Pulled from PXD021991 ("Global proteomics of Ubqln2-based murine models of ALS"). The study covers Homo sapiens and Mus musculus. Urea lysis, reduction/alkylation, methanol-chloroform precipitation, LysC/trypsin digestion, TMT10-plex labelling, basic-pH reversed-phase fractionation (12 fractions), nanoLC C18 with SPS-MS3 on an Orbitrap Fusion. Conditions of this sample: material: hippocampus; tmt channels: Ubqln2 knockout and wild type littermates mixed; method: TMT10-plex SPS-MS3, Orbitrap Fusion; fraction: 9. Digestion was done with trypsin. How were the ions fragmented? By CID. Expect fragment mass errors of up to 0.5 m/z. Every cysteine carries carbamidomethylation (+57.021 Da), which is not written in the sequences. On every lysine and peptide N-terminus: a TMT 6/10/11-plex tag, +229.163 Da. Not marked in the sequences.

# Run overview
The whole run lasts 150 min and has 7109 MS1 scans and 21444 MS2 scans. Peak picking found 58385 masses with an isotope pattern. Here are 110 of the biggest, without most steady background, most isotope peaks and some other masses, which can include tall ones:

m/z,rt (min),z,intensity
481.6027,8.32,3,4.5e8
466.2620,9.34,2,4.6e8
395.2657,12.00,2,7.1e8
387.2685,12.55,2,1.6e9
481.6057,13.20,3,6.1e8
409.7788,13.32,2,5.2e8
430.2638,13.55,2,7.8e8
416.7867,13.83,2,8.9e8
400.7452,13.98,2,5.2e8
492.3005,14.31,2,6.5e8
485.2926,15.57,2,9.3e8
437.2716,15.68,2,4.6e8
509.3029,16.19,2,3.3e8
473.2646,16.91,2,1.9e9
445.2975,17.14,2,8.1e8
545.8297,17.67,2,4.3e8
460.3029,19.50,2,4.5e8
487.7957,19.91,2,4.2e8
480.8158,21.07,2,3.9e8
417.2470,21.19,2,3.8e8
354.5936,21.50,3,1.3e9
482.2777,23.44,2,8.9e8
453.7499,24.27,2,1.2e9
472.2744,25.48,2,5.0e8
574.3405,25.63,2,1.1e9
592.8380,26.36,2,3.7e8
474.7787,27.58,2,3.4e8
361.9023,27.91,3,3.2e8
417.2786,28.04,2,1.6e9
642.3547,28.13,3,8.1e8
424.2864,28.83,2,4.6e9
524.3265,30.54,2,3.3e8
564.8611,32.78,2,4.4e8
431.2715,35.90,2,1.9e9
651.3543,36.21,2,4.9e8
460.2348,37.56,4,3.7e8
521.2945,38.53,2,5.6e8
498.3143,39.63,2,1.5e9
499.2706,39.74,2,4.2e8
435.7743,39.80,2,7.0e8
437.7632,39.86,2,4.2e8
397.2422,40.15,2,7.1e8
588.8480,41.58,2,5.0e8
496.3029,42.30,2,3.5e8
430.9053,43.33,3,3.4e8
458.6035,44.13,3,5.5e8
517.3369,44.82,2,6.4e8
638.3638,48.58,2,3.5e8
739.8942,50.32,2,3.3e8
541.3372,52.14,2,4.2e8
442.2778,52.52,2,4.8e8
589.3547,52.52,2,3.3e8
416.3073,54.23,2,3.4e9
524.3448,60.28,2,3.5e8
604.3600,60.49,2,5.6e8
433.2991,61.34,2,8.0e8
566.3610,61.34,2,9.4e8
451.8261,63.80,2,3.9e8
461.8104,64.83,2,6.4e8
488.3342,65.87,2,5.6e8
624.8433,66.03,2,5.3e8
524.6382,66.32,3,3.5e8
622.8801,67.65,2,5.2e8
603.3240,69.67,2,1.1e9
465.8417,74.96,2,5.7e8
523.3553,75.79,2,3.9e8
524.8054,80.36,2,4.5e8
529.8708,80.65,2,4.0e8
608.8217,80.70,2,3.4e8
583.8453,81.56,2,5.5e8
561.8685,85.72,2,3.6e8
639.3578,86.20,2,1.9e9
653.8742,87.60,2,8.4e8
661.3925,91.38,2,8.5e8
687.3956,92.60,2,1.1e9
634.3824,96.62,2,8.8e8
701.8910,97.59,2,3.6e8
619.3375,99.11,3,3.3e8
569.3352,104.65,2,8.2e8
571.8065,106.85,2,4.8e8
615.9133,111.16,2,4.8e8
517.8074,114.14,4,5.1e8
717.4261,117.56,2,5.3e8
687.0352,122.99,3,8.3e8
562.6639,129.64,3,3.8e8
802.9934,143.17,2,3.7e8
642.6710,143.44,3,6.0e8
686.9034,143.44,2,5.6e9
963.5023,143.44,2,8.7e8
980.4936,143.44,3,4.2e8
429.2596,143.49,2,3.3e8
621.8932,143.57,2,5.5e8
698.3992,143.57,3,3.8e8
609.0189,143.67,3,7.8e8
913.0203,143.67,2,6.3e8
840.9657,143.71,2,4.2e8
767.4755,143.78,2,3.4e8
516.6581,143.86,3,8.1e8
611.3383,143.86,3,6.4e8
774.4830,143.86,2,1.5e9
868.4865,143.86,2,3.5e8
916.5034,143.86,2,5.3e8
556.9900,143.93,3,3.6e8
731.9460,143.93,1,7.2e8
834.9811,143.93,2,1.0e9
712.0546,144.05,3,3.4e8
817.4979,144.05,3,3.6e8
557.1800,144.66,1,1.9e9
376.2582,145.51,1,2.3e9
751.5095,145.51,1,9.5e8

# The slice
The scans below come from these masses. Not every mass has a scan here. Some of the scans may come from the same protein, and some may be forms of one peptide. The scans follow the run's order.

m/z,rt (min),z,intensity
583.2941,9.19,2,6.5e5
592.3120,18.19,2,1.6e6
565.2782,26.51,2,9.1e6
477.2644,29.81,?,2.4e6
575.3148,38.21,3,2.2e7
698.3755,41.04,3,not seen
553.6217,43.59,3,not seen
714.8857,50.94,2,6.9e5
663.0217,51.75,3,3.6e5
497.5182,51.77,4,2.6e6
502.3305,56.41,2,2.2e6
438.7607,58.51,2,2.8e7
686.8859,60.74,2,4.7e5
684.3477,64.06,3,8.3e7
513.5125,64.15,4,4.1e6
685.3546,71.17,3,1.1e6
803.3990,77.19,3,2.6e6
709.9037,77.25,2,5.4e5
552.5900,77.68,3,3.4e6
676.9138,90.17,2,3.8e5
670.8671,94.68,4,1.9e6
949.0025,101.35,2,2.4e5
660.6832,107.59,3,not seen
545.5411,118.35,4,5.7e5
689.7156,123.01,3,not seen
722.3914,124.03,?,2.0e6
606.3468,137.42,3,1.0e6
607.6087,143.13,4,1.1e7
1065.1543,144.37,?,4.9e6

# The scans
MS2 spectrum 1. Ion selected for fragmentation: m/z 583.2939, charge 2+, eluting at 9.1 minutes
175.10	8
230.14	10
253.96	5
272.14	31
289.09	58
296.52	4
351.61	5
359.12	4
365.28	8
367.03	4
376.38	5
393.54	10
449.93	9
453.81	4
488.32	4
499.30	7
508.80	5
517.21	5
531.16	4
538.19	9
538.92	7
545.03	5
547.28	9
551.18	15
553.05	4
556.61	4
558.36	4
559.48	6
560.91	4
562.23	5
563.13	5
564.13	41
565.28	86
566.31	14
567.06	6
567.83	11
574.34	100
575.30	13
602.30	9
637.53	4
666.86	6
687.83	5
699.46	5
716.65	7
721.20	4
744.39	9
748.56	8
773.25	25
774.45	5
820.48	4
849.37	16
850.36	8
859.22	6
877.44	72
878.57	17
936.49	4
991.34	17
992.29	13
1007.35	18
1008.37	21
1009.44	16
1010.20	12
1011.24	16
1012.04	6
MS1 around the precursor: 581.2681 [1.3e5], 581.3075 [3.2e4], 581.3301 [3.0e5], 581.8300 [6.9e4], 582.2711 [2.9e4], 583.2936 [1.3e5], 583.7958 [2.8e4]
Match: YGNPSENR - secure
From: Angiomotin (Amot, Q8VHG2)
Explained peaks: y1 175.10, y2-NH3 272.14, y2 289.09, a1 365.28, b3-NH3 547.28, b3 564.13, parent-H2O^2 574.34, y5 602.30, y7 773.25, y7 13C 774.45, a6 849.37, b6-H2O 859.22, b6 877.44, b6 13C 878.57, b7 991.34, b7 13C 992.29

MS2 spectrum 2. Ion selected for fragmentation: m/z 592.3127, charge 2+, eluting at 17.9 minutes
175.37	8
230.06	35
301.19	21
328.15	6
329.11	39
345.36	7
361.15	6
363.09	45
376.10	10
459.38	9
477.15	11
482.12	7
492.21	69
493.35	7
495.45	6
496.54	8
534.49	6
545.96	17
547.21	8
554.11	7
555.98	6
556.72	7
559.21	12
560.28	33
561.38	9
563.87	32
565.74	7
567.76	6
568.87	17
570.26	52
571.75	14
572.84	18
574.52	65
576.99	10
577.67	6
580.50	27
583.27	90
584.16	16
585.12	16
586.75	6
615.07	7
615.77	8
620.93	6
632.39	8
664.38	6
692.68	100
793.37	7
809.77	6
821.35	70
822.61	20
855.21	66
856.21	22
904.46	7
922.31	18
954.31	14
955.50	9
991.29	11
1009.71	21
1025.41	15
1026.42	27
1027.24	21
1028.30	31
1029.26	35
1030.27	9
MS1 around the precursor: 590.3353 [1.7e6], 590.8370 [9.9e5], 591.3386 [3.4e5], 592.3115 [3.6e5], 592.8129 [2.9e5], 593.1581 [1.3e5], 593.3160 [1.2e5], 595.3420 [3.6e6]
Match: VYAEETSR - secure
From: NAC-alpha domain-containing protein 1 (Nacad, Q5SWP3)
Explained peaks: a1 301.19, b1 329.11, y3 363.09, y4 or b2 492.21, parent-H2O^2 583.27, a4 664.38, a5 793.37, b5 821.35, y7 855.21, y7 13C 856.21, b6-H2O 904.46, b6 922.31, b7-H2O 991.29

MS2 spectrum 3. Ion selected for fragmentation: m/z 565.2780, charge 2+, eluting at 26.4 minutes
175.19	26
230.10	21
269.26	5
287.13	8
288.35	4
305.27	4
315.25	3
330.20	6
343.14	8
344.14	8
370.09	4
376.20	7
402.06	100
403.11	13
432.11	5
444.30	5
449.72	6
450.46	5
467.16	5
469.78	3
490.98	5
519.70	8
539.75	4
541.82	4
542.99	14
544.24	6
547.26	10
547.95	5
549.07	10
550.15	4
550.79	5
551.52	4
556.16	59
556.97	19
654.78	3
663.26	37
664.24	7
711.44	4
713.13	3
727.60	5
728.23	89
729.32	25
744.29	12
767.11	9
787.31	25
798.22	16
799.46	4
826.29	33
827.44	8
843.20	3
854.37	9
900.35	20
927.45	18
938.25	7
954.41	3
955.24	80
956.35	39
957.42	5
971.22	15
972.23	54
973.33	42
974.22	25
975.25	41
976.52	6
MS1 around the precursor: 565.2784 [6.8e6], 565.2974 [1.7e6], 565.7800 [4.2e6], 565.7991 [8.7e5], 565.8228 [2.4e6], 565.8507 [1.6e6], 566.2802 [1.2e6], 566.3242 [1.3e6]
Match: GDFNYER - secure
From: Mast/stem cell growth factor receptor Kit (Kit, P05532)
Explained peaks: y1 175.19, b1 287.13, b2 402.06, b2 13C 403.11, y3 467.16, b3 549.07, b3 13C 550.15, parent-H2O^2 556.16, b4 663.26, b4 13C 664.24, y5 728.23, y5 13C 729.32, a5 798.22, b5 826.29, b5 13C 827.44, y6 843.20, b6-NH3 938.25, b6 955.24, b6 13C 956.35

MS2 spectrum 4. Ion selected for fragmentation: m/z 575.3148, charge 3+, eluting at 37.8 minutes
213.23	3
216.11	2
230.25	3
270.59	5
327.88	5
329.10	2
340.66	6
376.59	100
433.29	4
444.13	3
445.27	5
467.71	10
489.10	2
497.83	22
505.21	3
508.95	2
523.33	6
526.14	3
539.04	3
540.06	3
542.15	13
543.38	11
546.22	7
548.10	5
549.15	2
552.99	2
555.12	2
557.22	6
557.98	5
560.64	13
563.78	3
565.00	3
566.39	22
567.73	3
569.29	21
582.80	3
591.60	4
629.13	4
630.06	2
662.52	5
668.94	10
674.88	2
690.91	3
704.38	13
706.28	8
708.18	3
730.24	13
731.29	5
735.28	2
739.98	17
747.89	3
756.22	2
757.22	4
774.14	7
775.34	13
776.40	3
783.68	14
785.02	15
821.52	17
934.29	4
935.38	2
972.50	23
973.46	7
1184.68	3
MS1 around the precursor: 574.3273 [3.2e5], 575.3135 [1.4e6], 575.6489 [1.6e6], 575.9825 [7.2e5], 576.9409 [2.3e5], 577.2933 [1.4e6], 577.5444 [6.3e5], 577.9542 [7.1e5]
Match: GPRPDLETSPGAAAR - secure
From: Capping protein, Arp2/3 and myosin-I linker protein 2 (Carmil2, Q3V3V9)
Explained peaks: b5^2 376.59, y5 445.27, b7^2 497.83, y6 542.15, parent-H2O^3 569.29, y7 629.13, y7 13C 630.06, b11^2 668.94, b12^2 704.38, y8 730.24, y8 13C 731.29, b5-NH3 735.28, b13^2 739.98, b14^2 775.34, y10 972.50, y10 13C 973.46, y12 1184.68

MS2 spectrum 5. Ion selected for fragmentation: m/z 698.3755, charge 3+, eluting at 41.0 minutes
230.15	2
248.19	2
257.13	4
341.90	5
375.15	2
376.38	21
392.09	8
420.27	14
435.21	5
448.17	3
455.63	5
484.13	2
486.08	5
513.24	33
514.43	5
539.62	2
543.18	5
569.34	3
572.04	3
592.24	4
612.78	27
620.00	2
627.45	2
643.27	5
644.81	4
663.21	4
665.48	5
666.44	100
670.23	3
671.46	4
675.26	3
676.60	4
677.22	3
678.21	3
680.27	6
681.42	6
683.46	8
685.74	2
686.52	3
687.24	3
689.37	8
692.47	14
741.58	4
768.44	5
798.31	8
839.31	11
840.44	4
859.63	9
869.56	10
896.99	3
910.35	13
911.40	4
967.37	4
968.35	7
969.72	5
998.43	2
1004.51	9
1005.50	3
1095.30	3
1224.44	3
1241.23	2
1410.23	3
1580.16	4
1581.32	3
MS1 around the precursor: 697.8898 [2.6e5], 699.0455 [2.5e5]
Match: AGQGPQAAGQEADAVHK - secure
From: Nephrocystin-4 (Nphp4, P59240)
Explained peaks: y2^2 257.13, y1 or y8^3 376.38, b7^2 420.27, y6^2 435.21, b3 486.08, y2 513.24, y2 13C 514.43, b4 543.18, y9^2 592.24, b11^2 612.78, y4-H2O 665.48, y4-NH3 666.44, y4 683.46, parent-H2O^3 692.47, b14^2 741.58, b6 768.44, y5 798.31, b7 839.31, b7 13C 840.44, b16^2 or y15-H2O^2 859.63, y6 869.56, y16^2 896.99, b8 910.35, b8 13C 911.40, b9 967.37, y7 998.43, b11 1224.44

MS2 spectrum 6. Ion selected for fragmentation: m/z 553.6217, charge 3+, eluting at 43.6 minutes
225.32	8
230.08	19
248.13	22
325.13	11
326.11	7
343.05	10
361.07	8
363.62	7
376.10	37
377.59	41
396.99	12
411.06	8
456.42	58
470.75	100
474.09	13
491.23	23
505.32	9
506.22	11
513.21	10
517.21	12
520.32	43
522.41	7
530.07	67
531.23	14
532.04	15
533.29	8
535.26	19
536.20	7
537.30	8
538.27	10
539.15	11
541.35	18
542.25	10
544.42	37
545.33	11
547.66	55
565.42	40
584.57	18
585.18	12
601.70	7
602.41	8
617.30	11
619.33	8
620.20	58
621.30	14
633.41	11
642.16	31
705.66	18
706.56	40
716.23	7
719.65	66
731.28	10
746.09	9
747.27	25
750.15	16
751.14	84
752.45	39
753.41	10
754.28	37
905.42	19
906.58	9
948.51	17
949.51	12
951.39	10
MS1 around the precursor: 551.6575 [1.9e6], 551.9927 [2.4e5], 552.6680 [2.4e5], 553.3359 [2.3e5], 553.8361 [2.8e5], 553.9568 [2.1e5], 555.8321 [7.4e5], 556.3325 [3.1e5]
Match: GQDSHWVEDK - secure
From: Janus kinase and microtubule-interacting protein 2 (JAKMIP2, Q96AA8, Homo sapiens)
Explained peaks: y1 376.10, b5^2 377.59, b6^2 470.75, y2 491.23, b7^2 520.32, b3 530.07, b3 13C 531.23, parent-H2O^3 547.66, y7^2 565.42, b8^2 584.57, y3-H2O 602.41, b4 617.30, y3 620.20, y3 13C 621.30, b9-H2O^2 633.41, b9^2 642.16, b5 754.28, y5 905.42, y5 13C 906.58

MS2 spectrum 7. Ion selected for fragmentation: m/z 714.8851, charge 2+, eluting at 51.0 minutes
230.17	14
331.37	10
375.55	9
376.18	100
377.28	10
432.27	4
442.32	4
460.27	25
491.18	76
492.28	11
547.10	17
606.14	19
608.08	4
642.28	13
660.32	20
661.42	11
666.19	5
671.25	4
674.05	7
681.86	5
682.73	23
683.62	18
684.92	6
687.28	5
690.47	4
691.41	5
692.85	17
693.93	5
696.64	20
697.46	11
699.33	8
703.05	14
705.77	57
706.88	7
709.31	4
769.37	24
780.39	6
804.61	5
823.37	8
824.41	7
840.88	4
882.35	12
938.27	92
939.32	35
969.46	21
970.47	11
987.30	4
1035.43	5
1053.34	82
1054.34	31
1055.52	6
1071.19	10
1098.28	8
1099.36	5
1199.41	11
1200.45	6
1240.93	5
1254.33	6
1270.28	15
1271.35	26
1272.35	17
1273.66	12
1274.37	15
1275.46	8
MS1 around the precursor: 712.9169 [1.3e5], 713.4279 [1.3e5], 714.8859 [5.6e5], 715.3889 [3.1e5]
Match: TQ(+0.98)SIYDDK - secure
From: Excitatory amino acid transporter 2 (Slc1a2, P43006)
Explained peaks: b1 331.37, y1 376.18, y1 13C 377.28, a2 432.27, b2 460.27, y2 491.18, y2 13C 492.28, b3 547.10, y3 606.14, b4-H2O 642.28, b4 660.32, b4 13C 661.42, parent-H2O^2 705.77, y4 769.37, b5 823.37, y5 882.35, b6 938.27, b6 13C 939.32, y6 969.46, y6 13C 970.47, b7-H2O 1035.43, b7 1053.34, b7 13C 1054.34, y7 1098.28, y7 13C 1099.36

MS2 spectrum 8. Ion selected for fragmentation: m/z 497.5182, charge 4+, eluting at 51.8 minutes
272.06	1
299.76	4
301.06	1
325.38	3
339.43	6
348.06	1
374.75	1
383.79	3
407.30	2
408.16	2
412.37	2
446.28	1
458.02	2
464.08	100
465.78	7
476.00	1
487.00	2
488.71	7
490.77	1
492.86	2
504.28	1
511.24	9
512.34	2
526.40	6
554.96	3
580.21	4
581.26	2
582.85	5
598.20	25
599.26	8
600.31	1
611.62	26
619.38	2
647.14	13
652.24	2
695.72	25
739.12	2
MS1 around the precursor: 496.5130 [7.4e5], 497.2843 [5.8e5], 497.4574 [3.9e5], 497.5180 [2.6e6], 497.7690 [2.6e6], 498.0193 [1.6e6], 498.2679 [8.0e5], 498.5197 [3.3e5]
Match: APLSPAGLCQGHTGHVR - secure
From: Rho guanine nucleotide exchange factor 17 (Arhgef17, Q80U35)
Explained peaks: y13^3 464.08, b3 511.24, b3 13C 512.34, y9^2 526.40, b4-H2O 580.21, b4-H2O 13C 581.26, y10^2 582.85, b4 598.20, b4 13C 599.26, y11^2 611.62, y12^2 647.14, y13^2 695.72

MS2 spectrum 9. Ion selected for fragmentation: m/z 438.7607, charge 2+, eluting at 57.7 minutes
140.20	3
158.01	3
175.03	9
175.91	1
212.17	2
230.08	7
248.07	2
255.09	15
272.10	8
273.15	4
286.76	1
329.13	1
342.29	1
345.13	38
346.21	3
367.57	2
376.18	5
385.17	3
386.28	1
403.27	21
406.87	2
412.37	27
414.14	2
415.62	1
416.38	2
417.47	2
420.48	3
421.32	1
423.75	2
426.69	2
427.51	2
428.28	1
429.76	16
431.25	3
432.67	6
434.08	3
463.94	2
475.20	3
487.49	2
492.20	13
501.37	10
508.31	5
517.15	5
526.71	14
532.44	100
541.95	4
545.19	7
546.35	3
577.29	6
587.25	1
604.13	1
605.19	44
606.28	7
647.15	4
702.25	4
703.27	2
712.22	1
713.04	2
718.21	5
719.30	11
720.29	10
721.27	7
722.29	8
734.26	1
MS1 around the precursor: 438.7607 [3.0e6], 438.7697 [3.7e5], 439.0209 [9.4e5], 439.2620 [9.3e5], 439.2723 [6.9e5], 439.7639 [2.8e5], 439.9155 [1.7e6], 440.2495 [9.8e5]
Match: no reliable match

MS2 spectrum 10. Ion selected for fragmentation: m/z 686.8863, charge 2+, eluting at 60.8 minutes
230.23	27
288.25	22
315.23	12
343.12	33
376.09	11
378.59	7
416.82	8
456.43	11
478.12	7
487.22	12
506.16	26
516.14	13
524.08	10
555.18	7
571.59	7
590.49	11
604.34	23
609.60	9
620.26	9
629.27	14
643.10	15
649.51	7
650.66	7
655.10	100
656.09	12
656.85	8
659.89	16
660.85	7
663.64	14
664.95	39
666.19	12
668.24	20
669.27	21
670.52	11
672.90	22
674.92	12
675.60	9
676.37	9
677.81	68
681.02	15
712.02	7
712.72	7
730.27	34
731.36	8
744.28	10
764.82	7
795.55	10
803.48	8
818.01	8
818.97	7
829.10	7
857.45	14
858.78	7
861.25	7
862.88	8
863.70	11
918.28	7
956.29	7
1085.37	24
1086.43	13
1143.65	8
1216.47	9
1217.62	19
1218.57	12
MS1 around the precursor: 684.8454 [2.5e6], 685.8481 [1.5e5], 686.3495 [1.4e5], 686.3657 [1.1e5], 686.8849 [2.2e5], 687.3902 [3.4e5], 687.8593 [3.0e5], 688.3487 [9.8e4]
Match: GTQLTPEELR - secure
From: BLOC-2 complex member HPS6 (Hps6, Q8BLY7)
Explained peaks: b3 516.14, b4 629.27, y5 643.10, parent-H2O^2 677.81, b5 730.27, b5 13C 731.36, y6 744.28, y7 857.45, b7 956.29, b8 1085.37, y9 1086.43

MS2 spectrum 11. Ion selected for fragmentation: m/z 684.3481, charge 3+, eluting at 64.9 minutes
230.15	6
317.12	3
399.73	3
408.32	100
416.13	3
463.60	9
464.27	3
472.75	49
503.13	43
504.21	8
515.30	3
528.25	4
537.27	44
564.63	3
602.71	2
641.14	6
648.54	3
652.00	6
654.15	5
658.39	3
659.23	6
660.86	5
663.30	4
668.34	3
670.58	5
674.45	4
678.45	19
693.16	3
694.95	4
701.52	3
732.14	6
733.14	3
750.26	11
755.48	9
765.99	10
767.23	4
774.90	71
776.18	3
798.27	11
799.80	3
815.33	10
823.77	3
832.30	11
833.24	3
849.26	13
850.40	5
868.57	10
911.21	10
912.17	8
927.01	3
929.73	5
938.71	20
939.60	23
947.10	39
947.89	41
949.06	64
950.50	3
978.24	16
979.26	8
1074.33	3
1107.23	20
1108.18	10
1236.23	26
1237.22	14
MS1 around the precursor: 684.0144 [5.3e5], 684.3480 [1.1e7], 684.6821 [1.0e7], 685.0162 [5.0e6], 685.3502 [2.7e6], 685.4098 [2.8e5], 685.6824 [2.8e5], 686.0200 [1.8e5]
Match: SADCSVEEEPWKR - secure
From: Excitatory amino acid transporter 2 (Slc1a2, P43006)
Explained peaks: b1 317.12, y4^2 408.32, b6-H2O^2 416.13, y9^3 or y5-H2O^2 463.60, y5^2 472.75, b3 503.13, b3 13C 504.21, y6^2 537.27, parent-H2O^3 678.45, y9^2 694.95, b5-H2O 732.14, b5-H2O 13C 733.14, b5 750.26, y10^2 774.90, y4-NH3 798.27, y4 815.33, y11^2 832.30, b6 849.26, b6 13C 850.40, b12^2 938.71, b7 978.24, b7 13C 979.26, b8 1107.23, b8 13C 1108.18, b9 1236.23, b9 13C 1237.22

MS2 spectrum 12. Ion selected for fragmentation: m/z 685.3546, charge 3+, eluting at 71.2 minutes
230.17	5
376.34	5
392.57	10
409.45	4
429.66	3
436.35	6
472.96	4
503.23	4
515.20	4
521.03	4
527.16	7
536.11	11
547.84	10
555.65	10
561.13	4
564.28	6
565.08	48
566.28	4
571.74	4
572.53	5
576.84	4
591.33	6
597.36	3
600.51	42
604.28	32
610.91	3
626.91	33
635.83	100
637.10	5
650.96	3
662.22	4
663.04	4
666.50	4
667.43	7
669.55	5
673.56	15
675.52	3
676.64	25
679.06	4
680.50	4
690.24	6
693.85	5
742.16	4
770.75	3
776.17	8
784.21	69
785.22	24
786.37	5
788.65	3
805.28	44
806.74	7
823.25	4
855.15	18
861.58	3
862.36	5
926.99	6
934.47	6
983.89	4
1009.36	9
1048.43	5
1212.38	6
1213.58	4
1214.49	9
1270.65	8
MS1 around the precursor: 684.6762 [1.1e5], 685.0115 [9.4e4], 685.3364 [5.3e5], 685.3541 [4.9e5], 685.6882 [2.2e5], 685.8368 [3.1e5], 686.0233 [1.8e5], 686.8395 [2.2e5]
Match: LAALSGGQGSGAAPDGPNER - probable
From: Taperin (Tprn, A2AI08)
Explained peaks: y7^2 392.57, y4 515.20, b10^2 or y11^2 536.11, y12^2 564.28, b11^2 565.08, b12^2 600.51, b13-H2O^2 626.91, b13^2 635.83, y15-NH3^2 or y15-H2O^2 676.64, y7 784.21, y8 855.15, b13 1270.65

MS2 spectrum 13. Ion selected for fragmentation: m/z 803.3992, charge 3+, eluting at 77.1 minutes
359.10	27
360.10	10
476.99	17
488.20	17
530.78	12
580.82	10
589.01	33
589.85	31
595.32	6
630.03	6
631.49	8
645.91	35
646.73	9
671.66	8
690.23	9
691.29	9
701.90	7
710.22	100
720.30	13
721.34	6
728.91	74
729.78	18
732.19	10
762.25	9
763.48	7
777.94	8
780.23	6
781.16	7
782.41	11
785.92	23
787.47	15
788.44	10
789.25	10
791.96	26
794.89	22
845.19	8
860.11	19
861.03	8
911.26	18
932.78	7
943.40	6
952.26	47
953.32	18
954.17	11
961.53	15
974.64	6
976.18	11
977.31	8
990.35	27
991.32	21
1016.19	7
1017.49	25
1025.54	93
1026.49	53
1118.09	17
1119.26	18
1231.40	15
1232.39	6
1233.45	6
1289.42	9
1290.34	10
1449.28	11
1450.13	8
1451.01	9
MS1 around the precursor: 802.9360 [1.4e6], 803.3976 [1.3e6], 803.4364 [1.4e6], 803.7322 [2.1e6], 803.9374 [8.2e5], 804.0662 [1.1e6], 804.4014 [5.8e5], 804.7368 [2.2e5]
Match: N(+0.98)HLDQNPQLQWNTTEPSR - favoured; or NHLDQ(+0.98)NPQLQWNTTEPSR - outside chance; or NHLDQN(+0.98)PQLQWNTTEPSR - outside chance
From: Gamma-aminobutyric acid type B receptor subunit 2 (Gabbr2, Q80T41)
Explained peaks under the best match: y3 359.10, y4 488.20, y5 589.01, b3 595.32, b9^2 645.91, y6 690.23, b4 710.22, y12^2 728.91, y13^2 785.92, b12^2 860.11, b6 952.26, b6 13C 953.32, y8 990.35, y8 13C 991.32, b15^2 1025.54, y10 1231.40, y10 13C 1232.39, b9 1290.34

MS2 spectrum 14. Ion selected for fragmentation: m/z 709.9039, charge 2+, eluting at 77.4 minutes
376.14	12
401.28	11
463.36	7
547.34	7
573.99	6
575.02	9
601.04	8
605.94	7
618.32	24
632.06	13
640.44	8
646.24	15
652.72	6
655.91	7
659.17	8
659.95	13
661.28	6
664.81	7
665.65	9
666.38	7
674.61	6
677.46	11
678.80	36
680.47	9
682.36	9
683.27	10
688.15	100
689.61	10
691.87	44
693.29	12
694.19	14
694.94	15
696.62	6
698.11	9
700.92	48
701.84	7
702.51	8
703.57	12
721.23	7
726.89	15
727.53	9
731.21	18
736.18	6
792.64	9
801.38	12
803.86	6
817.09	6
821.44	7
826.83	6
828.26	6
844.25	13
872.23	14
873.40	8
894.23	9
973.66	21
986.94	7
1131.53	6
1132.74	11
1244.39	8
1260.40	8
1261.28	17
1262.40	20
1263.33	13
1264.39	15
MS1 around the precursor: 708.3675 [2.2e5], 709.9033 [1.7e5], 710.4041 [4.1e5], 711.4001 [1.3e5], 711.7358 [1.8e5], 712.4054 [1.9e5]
Match: GCQLIATGTLR - secure
From: Serine/threonine-protein kinase MRCK beta (Cdc42bpb, Q7TT50)
Explained peaks: b3 575.02, y6 618.32, b4 688.15, parent-H2O^2 700.92, y7 731.21, b5 801.38, y8 844.25, b6 872.23, b6 13C 873.40, b9 1131.53, b10 1244.39

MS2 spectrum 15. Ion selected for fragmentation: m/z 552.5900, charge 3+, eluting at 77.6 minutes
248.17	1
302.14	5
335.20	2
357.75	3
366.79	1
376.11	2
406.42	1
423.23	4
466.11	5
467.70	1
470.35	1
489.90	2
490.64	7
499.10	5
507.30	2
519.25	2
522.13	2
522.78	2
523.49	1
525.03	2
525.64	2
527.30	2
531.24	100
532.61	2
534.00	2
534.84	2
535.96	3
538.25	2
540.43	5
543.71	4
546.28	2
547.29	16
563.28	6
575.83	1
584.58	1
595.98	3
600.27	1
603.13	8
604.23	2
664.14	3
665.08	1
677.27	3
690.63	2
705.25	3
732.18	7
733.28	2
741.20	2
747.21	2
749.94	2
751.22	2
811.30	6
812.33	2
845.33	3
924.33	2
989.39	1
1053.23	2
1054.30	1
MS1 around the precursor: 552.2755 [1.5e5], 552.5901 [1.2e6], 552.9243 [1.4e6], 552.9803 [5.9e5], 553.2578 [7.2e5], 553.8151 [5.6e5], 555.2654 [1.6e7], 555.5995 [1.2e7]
Match: M(+15.99)ADTFLEHMCR - secure
From: Pyruvate kinase PKM (Pkm, P52480)
Explained peaks: y4^2 302.14, y6^2 423.23, y3 466.11, y8^2 547.29, b3 563.28, y4 603.13, y4 13C 604.23, b4 664.14, b4 13C 665.08, y5 732.18, y5 13C 733.28, b5 811.30, b5 13C 812.33, y6 845.33

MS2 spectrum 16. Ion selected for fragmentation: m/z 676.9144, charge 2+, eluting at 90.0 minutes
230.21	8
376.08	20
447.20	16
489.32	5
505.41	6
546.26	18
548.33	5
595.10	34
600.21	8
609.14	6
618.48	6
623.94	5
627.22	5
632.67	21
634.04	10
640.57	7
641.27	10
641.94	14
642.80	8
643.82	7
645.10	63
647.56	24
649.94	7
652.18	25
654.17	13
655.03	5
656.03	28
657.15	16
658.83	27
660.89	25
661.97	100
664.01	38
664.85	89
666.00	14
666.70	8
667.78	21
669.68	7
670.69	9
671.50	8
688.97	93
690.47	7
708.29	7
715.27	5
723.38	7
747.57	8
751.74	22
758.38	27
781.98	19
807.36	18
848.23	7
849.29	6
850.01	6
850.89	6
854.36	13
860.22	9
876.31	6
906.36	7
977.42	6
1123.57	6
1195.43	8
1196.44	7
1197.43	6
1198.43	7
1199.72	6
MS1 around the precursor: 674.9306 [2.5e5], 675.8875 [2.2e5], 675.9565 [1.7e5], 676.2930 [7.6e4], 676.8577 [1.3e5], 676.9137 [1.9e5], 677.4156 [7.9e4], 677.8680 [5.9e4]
Match: SYN(+0.98)LVVAK - probable
From: Band 4.1-like protein 2 (Epb41l2, O70318)
Explained peaks: y1 376.08, y2 447.20, y3 546.26, b3 595.10, parent-H2O^2 667.78, b4 708.29, y5 758.38, b5 807.36, b6 906.36, b7 977.42

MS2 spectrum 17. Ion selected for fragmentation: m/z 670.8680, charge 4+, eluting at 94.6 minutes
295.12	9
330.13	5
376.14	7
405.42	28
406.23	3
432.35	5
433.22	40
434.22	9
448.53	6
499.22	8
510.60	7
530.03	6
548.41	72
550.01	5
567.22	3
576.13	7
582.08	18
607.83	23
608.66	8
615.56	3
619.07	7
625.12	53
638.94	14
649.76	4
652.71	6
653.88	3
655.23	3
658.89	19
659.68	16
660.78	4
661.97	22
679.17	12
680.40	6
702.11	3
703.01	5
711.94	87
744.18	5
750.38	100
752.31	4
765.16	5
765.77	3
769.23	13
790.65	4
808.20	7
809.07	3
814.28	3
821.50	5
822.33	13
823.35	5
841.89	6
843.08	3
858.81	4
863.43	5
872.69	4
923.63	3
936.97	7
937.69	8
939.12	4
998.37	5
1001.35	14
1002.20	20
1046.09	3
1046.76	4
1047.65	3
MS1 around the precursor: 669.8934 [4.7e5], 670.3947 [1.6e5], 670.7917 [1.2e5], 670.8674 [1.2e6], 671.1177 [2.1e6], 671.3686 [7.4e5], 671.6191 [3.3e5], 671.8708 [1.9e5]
Match: RAEVGKDESVITEEMN(+0.98)GK - secure
From: Band 4.1-like protein 2 (Epb41l2, O70318)
Explained peaks: y1 376.14, y2 433.22, y2 13C 434.22, y3 548.41, b12^3 582.08, b7^2 607.83, b13^3 625.12, y4 679.17, b15^3 711.94, b16^3 750.38, b17^3 769.23, b11^2 822.33, b12^2 872.69, b14^2 1001.35

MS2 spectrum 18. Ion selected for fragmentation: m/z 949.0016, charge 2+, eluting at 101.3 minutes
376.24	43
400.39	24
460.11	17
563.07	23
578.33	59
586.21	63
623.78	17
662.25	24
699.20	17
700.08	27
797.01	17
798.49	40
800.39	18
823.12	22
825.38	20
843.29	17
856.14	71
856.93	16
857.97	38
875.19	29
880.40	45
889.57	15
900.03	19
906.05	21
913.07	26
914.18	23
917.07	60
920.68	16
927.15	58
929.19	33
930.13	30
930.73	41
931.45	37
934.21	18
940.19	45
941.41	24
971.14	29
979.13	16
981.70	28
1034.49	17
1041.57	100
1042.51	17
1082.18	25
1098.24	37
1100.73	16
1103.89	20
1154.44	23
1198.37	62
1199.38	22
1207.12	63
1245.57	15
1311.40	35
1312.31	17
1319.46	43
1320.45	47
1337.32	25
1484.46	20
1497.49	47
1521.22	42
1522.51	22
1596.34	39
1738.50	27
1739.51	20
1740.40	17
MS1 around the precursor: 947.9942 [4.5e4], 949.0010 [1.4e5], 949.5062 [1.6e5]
Match: AVGEIVQDYDSDK - secure
From: Copine-8 (Cpne8, Q9DC53)
Explained peaks: y1 376.24, y3 578.33, b4 586.21, b5 699.20, b6 or y12^2 798.49, y5 856.14, parent-H2O^2 940.19, y6 971.14, b8 1041.57, b8 13C 1042.51, y8 1198.37, y8 13C 1199.38, y9 1311.40, y9 13C 1312.31, b10 1319.46, y11 1497.49, y12 1596.34

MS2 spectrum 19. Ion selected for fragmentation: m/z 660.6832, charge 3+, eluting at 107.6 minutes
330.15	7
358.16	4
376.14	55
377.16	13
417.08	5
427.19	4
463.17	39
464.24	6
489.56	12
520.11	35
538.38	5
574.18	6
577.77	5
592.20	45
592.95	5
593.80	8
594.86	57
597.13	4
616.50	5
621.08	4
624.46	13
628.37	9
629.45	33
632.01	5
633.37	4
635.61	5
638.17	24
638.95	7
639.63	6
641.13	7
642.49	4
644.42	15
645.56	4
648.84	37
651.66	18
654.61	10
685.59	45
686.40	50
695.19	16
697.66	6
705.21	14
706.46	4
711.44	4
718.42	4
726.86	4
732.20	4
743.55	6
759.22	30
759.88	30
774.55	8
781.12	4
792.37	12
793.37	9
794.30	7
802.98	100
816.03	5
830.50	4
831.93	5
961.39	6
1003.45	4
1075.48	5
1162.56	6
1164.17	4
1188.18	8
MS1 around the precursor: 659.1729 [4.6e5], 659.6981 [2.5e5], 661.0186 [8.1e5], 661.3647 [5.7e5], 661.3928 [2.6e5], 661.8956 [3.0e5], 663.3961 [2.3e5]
Match: EVQEDMNLSLESK - secure
From: Cytochrome P450 7B1 (Cyp7b1, Q60991)
Explained peaks: y1 376.14, y1 13C 377.16, y2 463.17, y2 13C 464.24, y3-H2O 574.18, y3 592.20, b8^2 594.86, y9-H2O^2 624.46, b9-H2O^2 629.45, y9^2 633.37, b9^2 638.17, parent-H2O^3 654.61, b10^2 695.19, y10^2 697.66, y4 705.21, b11^2 759.22, y5 792.37, b12^2 802.98, b6 961.39, b7 1075.48

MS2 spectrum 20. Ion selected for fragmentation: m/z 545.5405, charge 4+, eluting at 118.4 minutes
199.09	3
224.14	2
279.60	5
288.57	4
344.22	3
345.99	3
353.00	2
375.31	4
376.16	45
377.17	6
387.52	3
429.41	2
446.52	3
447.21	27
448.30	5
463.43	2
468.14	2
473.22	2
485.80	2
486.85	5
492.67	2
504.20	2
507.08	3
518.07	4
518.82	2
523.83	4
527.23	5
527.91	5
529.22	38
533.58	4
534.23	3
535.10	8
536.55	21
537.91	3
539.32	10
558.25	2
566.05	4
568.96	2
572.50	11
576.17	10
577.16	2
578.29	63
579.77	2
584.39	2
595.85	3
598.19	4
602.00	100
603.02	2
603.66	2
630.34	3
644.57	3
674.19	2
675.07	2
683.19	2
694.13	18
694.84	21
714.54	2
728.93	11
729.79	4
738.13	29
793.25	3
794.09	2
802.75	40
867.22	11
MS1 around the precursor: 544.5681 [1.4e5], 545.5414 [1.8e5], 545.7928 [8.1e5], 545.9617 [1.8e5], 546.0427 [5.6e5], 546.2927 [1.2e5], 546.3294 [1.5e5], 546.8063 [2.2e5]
Match: FQFPSHVTDVSEEAK - secure
From: Serine/threonine-protein kinase MRCK beta (Cdc42bpb, Q7TT50)
Explained peaks: y1 376.16, y2 447.21, y2 13C 448.30, b7^2 536.55, y3 576.17, y3 13C 577.16, b8-H2O^2 578.29, y14^3 602.00, b10^2 694.84, b11-H2O^2 728.93, b11^2 738.13, b12^2 802.75, b13^2 867.22

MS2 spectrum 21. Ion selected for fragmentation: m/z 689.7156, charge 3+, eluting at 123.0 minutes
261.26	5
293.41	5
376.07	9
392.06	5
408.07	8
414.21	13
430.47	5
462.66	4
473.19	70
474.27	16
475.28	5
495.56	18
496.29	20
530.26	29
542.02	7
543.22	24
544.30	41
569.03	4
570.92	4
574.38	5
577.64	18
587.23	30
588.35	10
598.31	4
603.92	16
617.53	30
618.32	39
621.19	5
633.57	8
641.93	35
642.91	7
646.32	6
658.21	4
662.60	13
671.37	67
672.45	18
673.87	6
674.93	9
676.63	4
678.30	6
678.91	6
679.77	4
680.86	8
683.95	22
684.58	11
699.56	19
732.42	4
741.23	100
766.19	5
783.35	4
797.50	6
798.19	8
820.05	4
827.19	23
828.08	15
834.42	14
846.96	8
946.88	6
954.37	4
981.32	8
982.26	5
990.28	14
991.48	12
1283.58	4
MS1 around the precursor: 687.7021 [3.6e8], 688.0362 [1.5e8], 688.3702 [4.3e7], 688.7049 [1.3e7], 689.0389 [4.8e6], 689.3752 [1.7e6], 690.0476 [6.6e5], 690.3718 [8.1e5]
Match: GQSQFNVYEVVNPK - uncertain
From: Copine-8 (Cpne8, Q9DC53), if the peptide is right
Explained peaks: y1 376.07, y2 473.19, b7^2 495.56, y7-H2O^2 530.26, b8^2 577.64, y3 587.23, y3 13C 588.35, b9^2 641.93, parent-H2O^3 683.95, b11^2 741.23, y11^2 783.35, y12^2 827.19, b7 990.28

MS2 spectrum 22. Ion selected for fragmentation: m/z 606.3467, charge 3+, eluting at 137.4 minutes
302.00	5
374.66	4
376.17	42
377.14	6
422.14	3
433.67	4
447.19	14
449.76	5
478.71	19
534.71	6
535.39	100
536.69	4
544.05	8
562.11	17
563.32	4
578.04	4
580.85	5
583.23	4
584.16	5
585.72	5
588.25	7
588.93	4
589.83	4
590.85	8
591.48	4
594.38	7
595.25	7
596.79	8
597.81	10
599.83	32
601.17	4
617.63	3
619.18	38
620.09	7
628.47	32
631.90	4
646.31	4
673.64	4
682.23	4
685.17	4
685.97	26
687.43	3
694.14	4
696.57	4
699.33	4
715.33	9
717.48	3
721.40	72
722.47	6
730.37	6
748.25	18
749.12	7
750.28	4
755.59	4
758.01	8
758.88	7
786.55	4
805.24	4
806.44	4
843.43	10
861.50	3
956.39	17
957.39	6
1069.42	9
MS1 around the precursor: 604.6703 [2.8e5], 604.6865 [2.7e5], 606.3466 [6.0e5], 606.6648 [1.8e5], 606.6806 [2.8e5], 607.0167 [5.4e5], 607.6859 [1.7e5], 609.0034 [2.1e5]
Match: MGPSLQLIEGDAK - secure
From: Conserved oligomeric Golgi complex subunit 4 (Cog4, Q8R1U1)
Explained peaks: y1 376.17, y1 13C 377.14, y2 447.19, b7^2 or y7-H2O^2 478.71, b8^2 535.39, y3 562.11, b4-H2O 584.16, b9^2 599.83, y4-H2O 601.17, y4 619.18, y4 13C 620.09, b10^2 628.47, b11^2 685.97, b5 715.33, b12^2 721.40, y5 748.25, y5 13C 749.12, b6 or y6-H2O 843.43, b7 956.39, b8 1069.42

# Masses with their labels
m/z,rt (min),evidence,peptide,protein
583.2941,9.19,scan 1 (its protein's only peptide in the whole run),YGNPSENR,Amot (rests on one peptide)
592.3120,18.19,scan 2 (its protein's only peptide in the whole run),VYAEETSR,Nacad (rests on one peptide)
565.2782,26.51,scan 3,GDFNYER,Kit
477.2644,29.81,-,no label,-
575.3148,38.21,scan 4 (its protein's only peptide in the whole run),GPRPDLETSPGAAAR,Carmil2 (rests on one peptide)
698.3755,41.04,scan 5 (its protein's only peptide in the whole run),AGQGPQAAGQEADAVHK,Nphp4 (rests on one peptide)
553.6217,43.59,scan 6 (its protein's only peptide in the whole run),GQDSHWVEDK,JAKMIP2 (rests on one peptide)
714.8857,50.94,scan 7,TQ(+0.98)SIYDDK,Slc1a2
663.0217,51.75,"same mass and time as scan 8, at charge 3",APLSPAGLCQGHTGHVR,Arhgef17
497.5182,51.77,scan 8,APLSPAGLCQGHTGHVR,Arhgef17
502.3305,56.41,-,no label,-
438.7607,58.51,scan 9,no label,-
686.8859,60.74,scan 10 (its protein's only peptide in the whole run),GTQLTPEELR,Hps6 (rests on one peptide)
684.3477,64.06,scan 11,SADCSVEEEPWKR,Slc1a2
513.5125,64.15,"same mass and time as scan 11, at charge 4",SADCSVEEEPWKR,Slc1a2
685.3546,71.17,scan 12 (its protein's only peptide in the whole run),LAALSGGQGSGAAPDGPNER,Tprn (rests on one peptide)
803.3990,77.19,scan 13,N(+0.98)HLDQNPQLQWNTTEPSR (site uncertain),Gabbr2
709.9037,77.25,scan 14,GCQLIATGTLR,Cdc42bpb
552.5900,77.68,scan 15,M(+15.99)ADTFLEHMCR,Pkm
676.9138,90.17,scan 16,SYN(+0.98)LVVAK,Epb41l2
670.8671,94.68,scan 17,RAEVGKDESVITEEMN(+0.98)GK,Epb41l2
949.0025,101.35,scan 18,AVGEIVQDYDSDK,Cpne8
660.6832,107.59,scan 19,EVQEDMNLSLESK,Cyp7b1
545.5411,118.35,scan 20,FQFPSHVTDVSEEAK,Cdc42bpb
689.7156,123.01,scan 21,GQSQFNVYEVVNPK (uncertain),"Cpne8, if the peptide is right"
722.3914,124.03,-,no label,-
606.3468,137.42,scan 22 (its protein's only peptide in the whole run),MGPSLQLIEGDAK,Cog4 (rests on one peptide)
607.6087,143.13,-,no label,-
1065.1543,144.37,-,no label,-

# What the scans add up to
- Scans 7 and 11: 2 peptides of Excitatory amino acid transporter 2 (Slc1a2, P43006). These scans cover residues 518-525 and 558-570 of its 572 residues.
- Scans 14 and 20: 2 peptides of Serine/threonine-protein kinase MRCK beta (Cdc42bpb, Q7TT50). These scans cover residues 300-314 and 1329-1339 of its 1713 residues.
- Scans 16 and 17: 2 peptides of Band 4.1-like protein 2 (Epb41l2, O70318). These scans cover residues 86-93 and 678-695 of its 988 residues.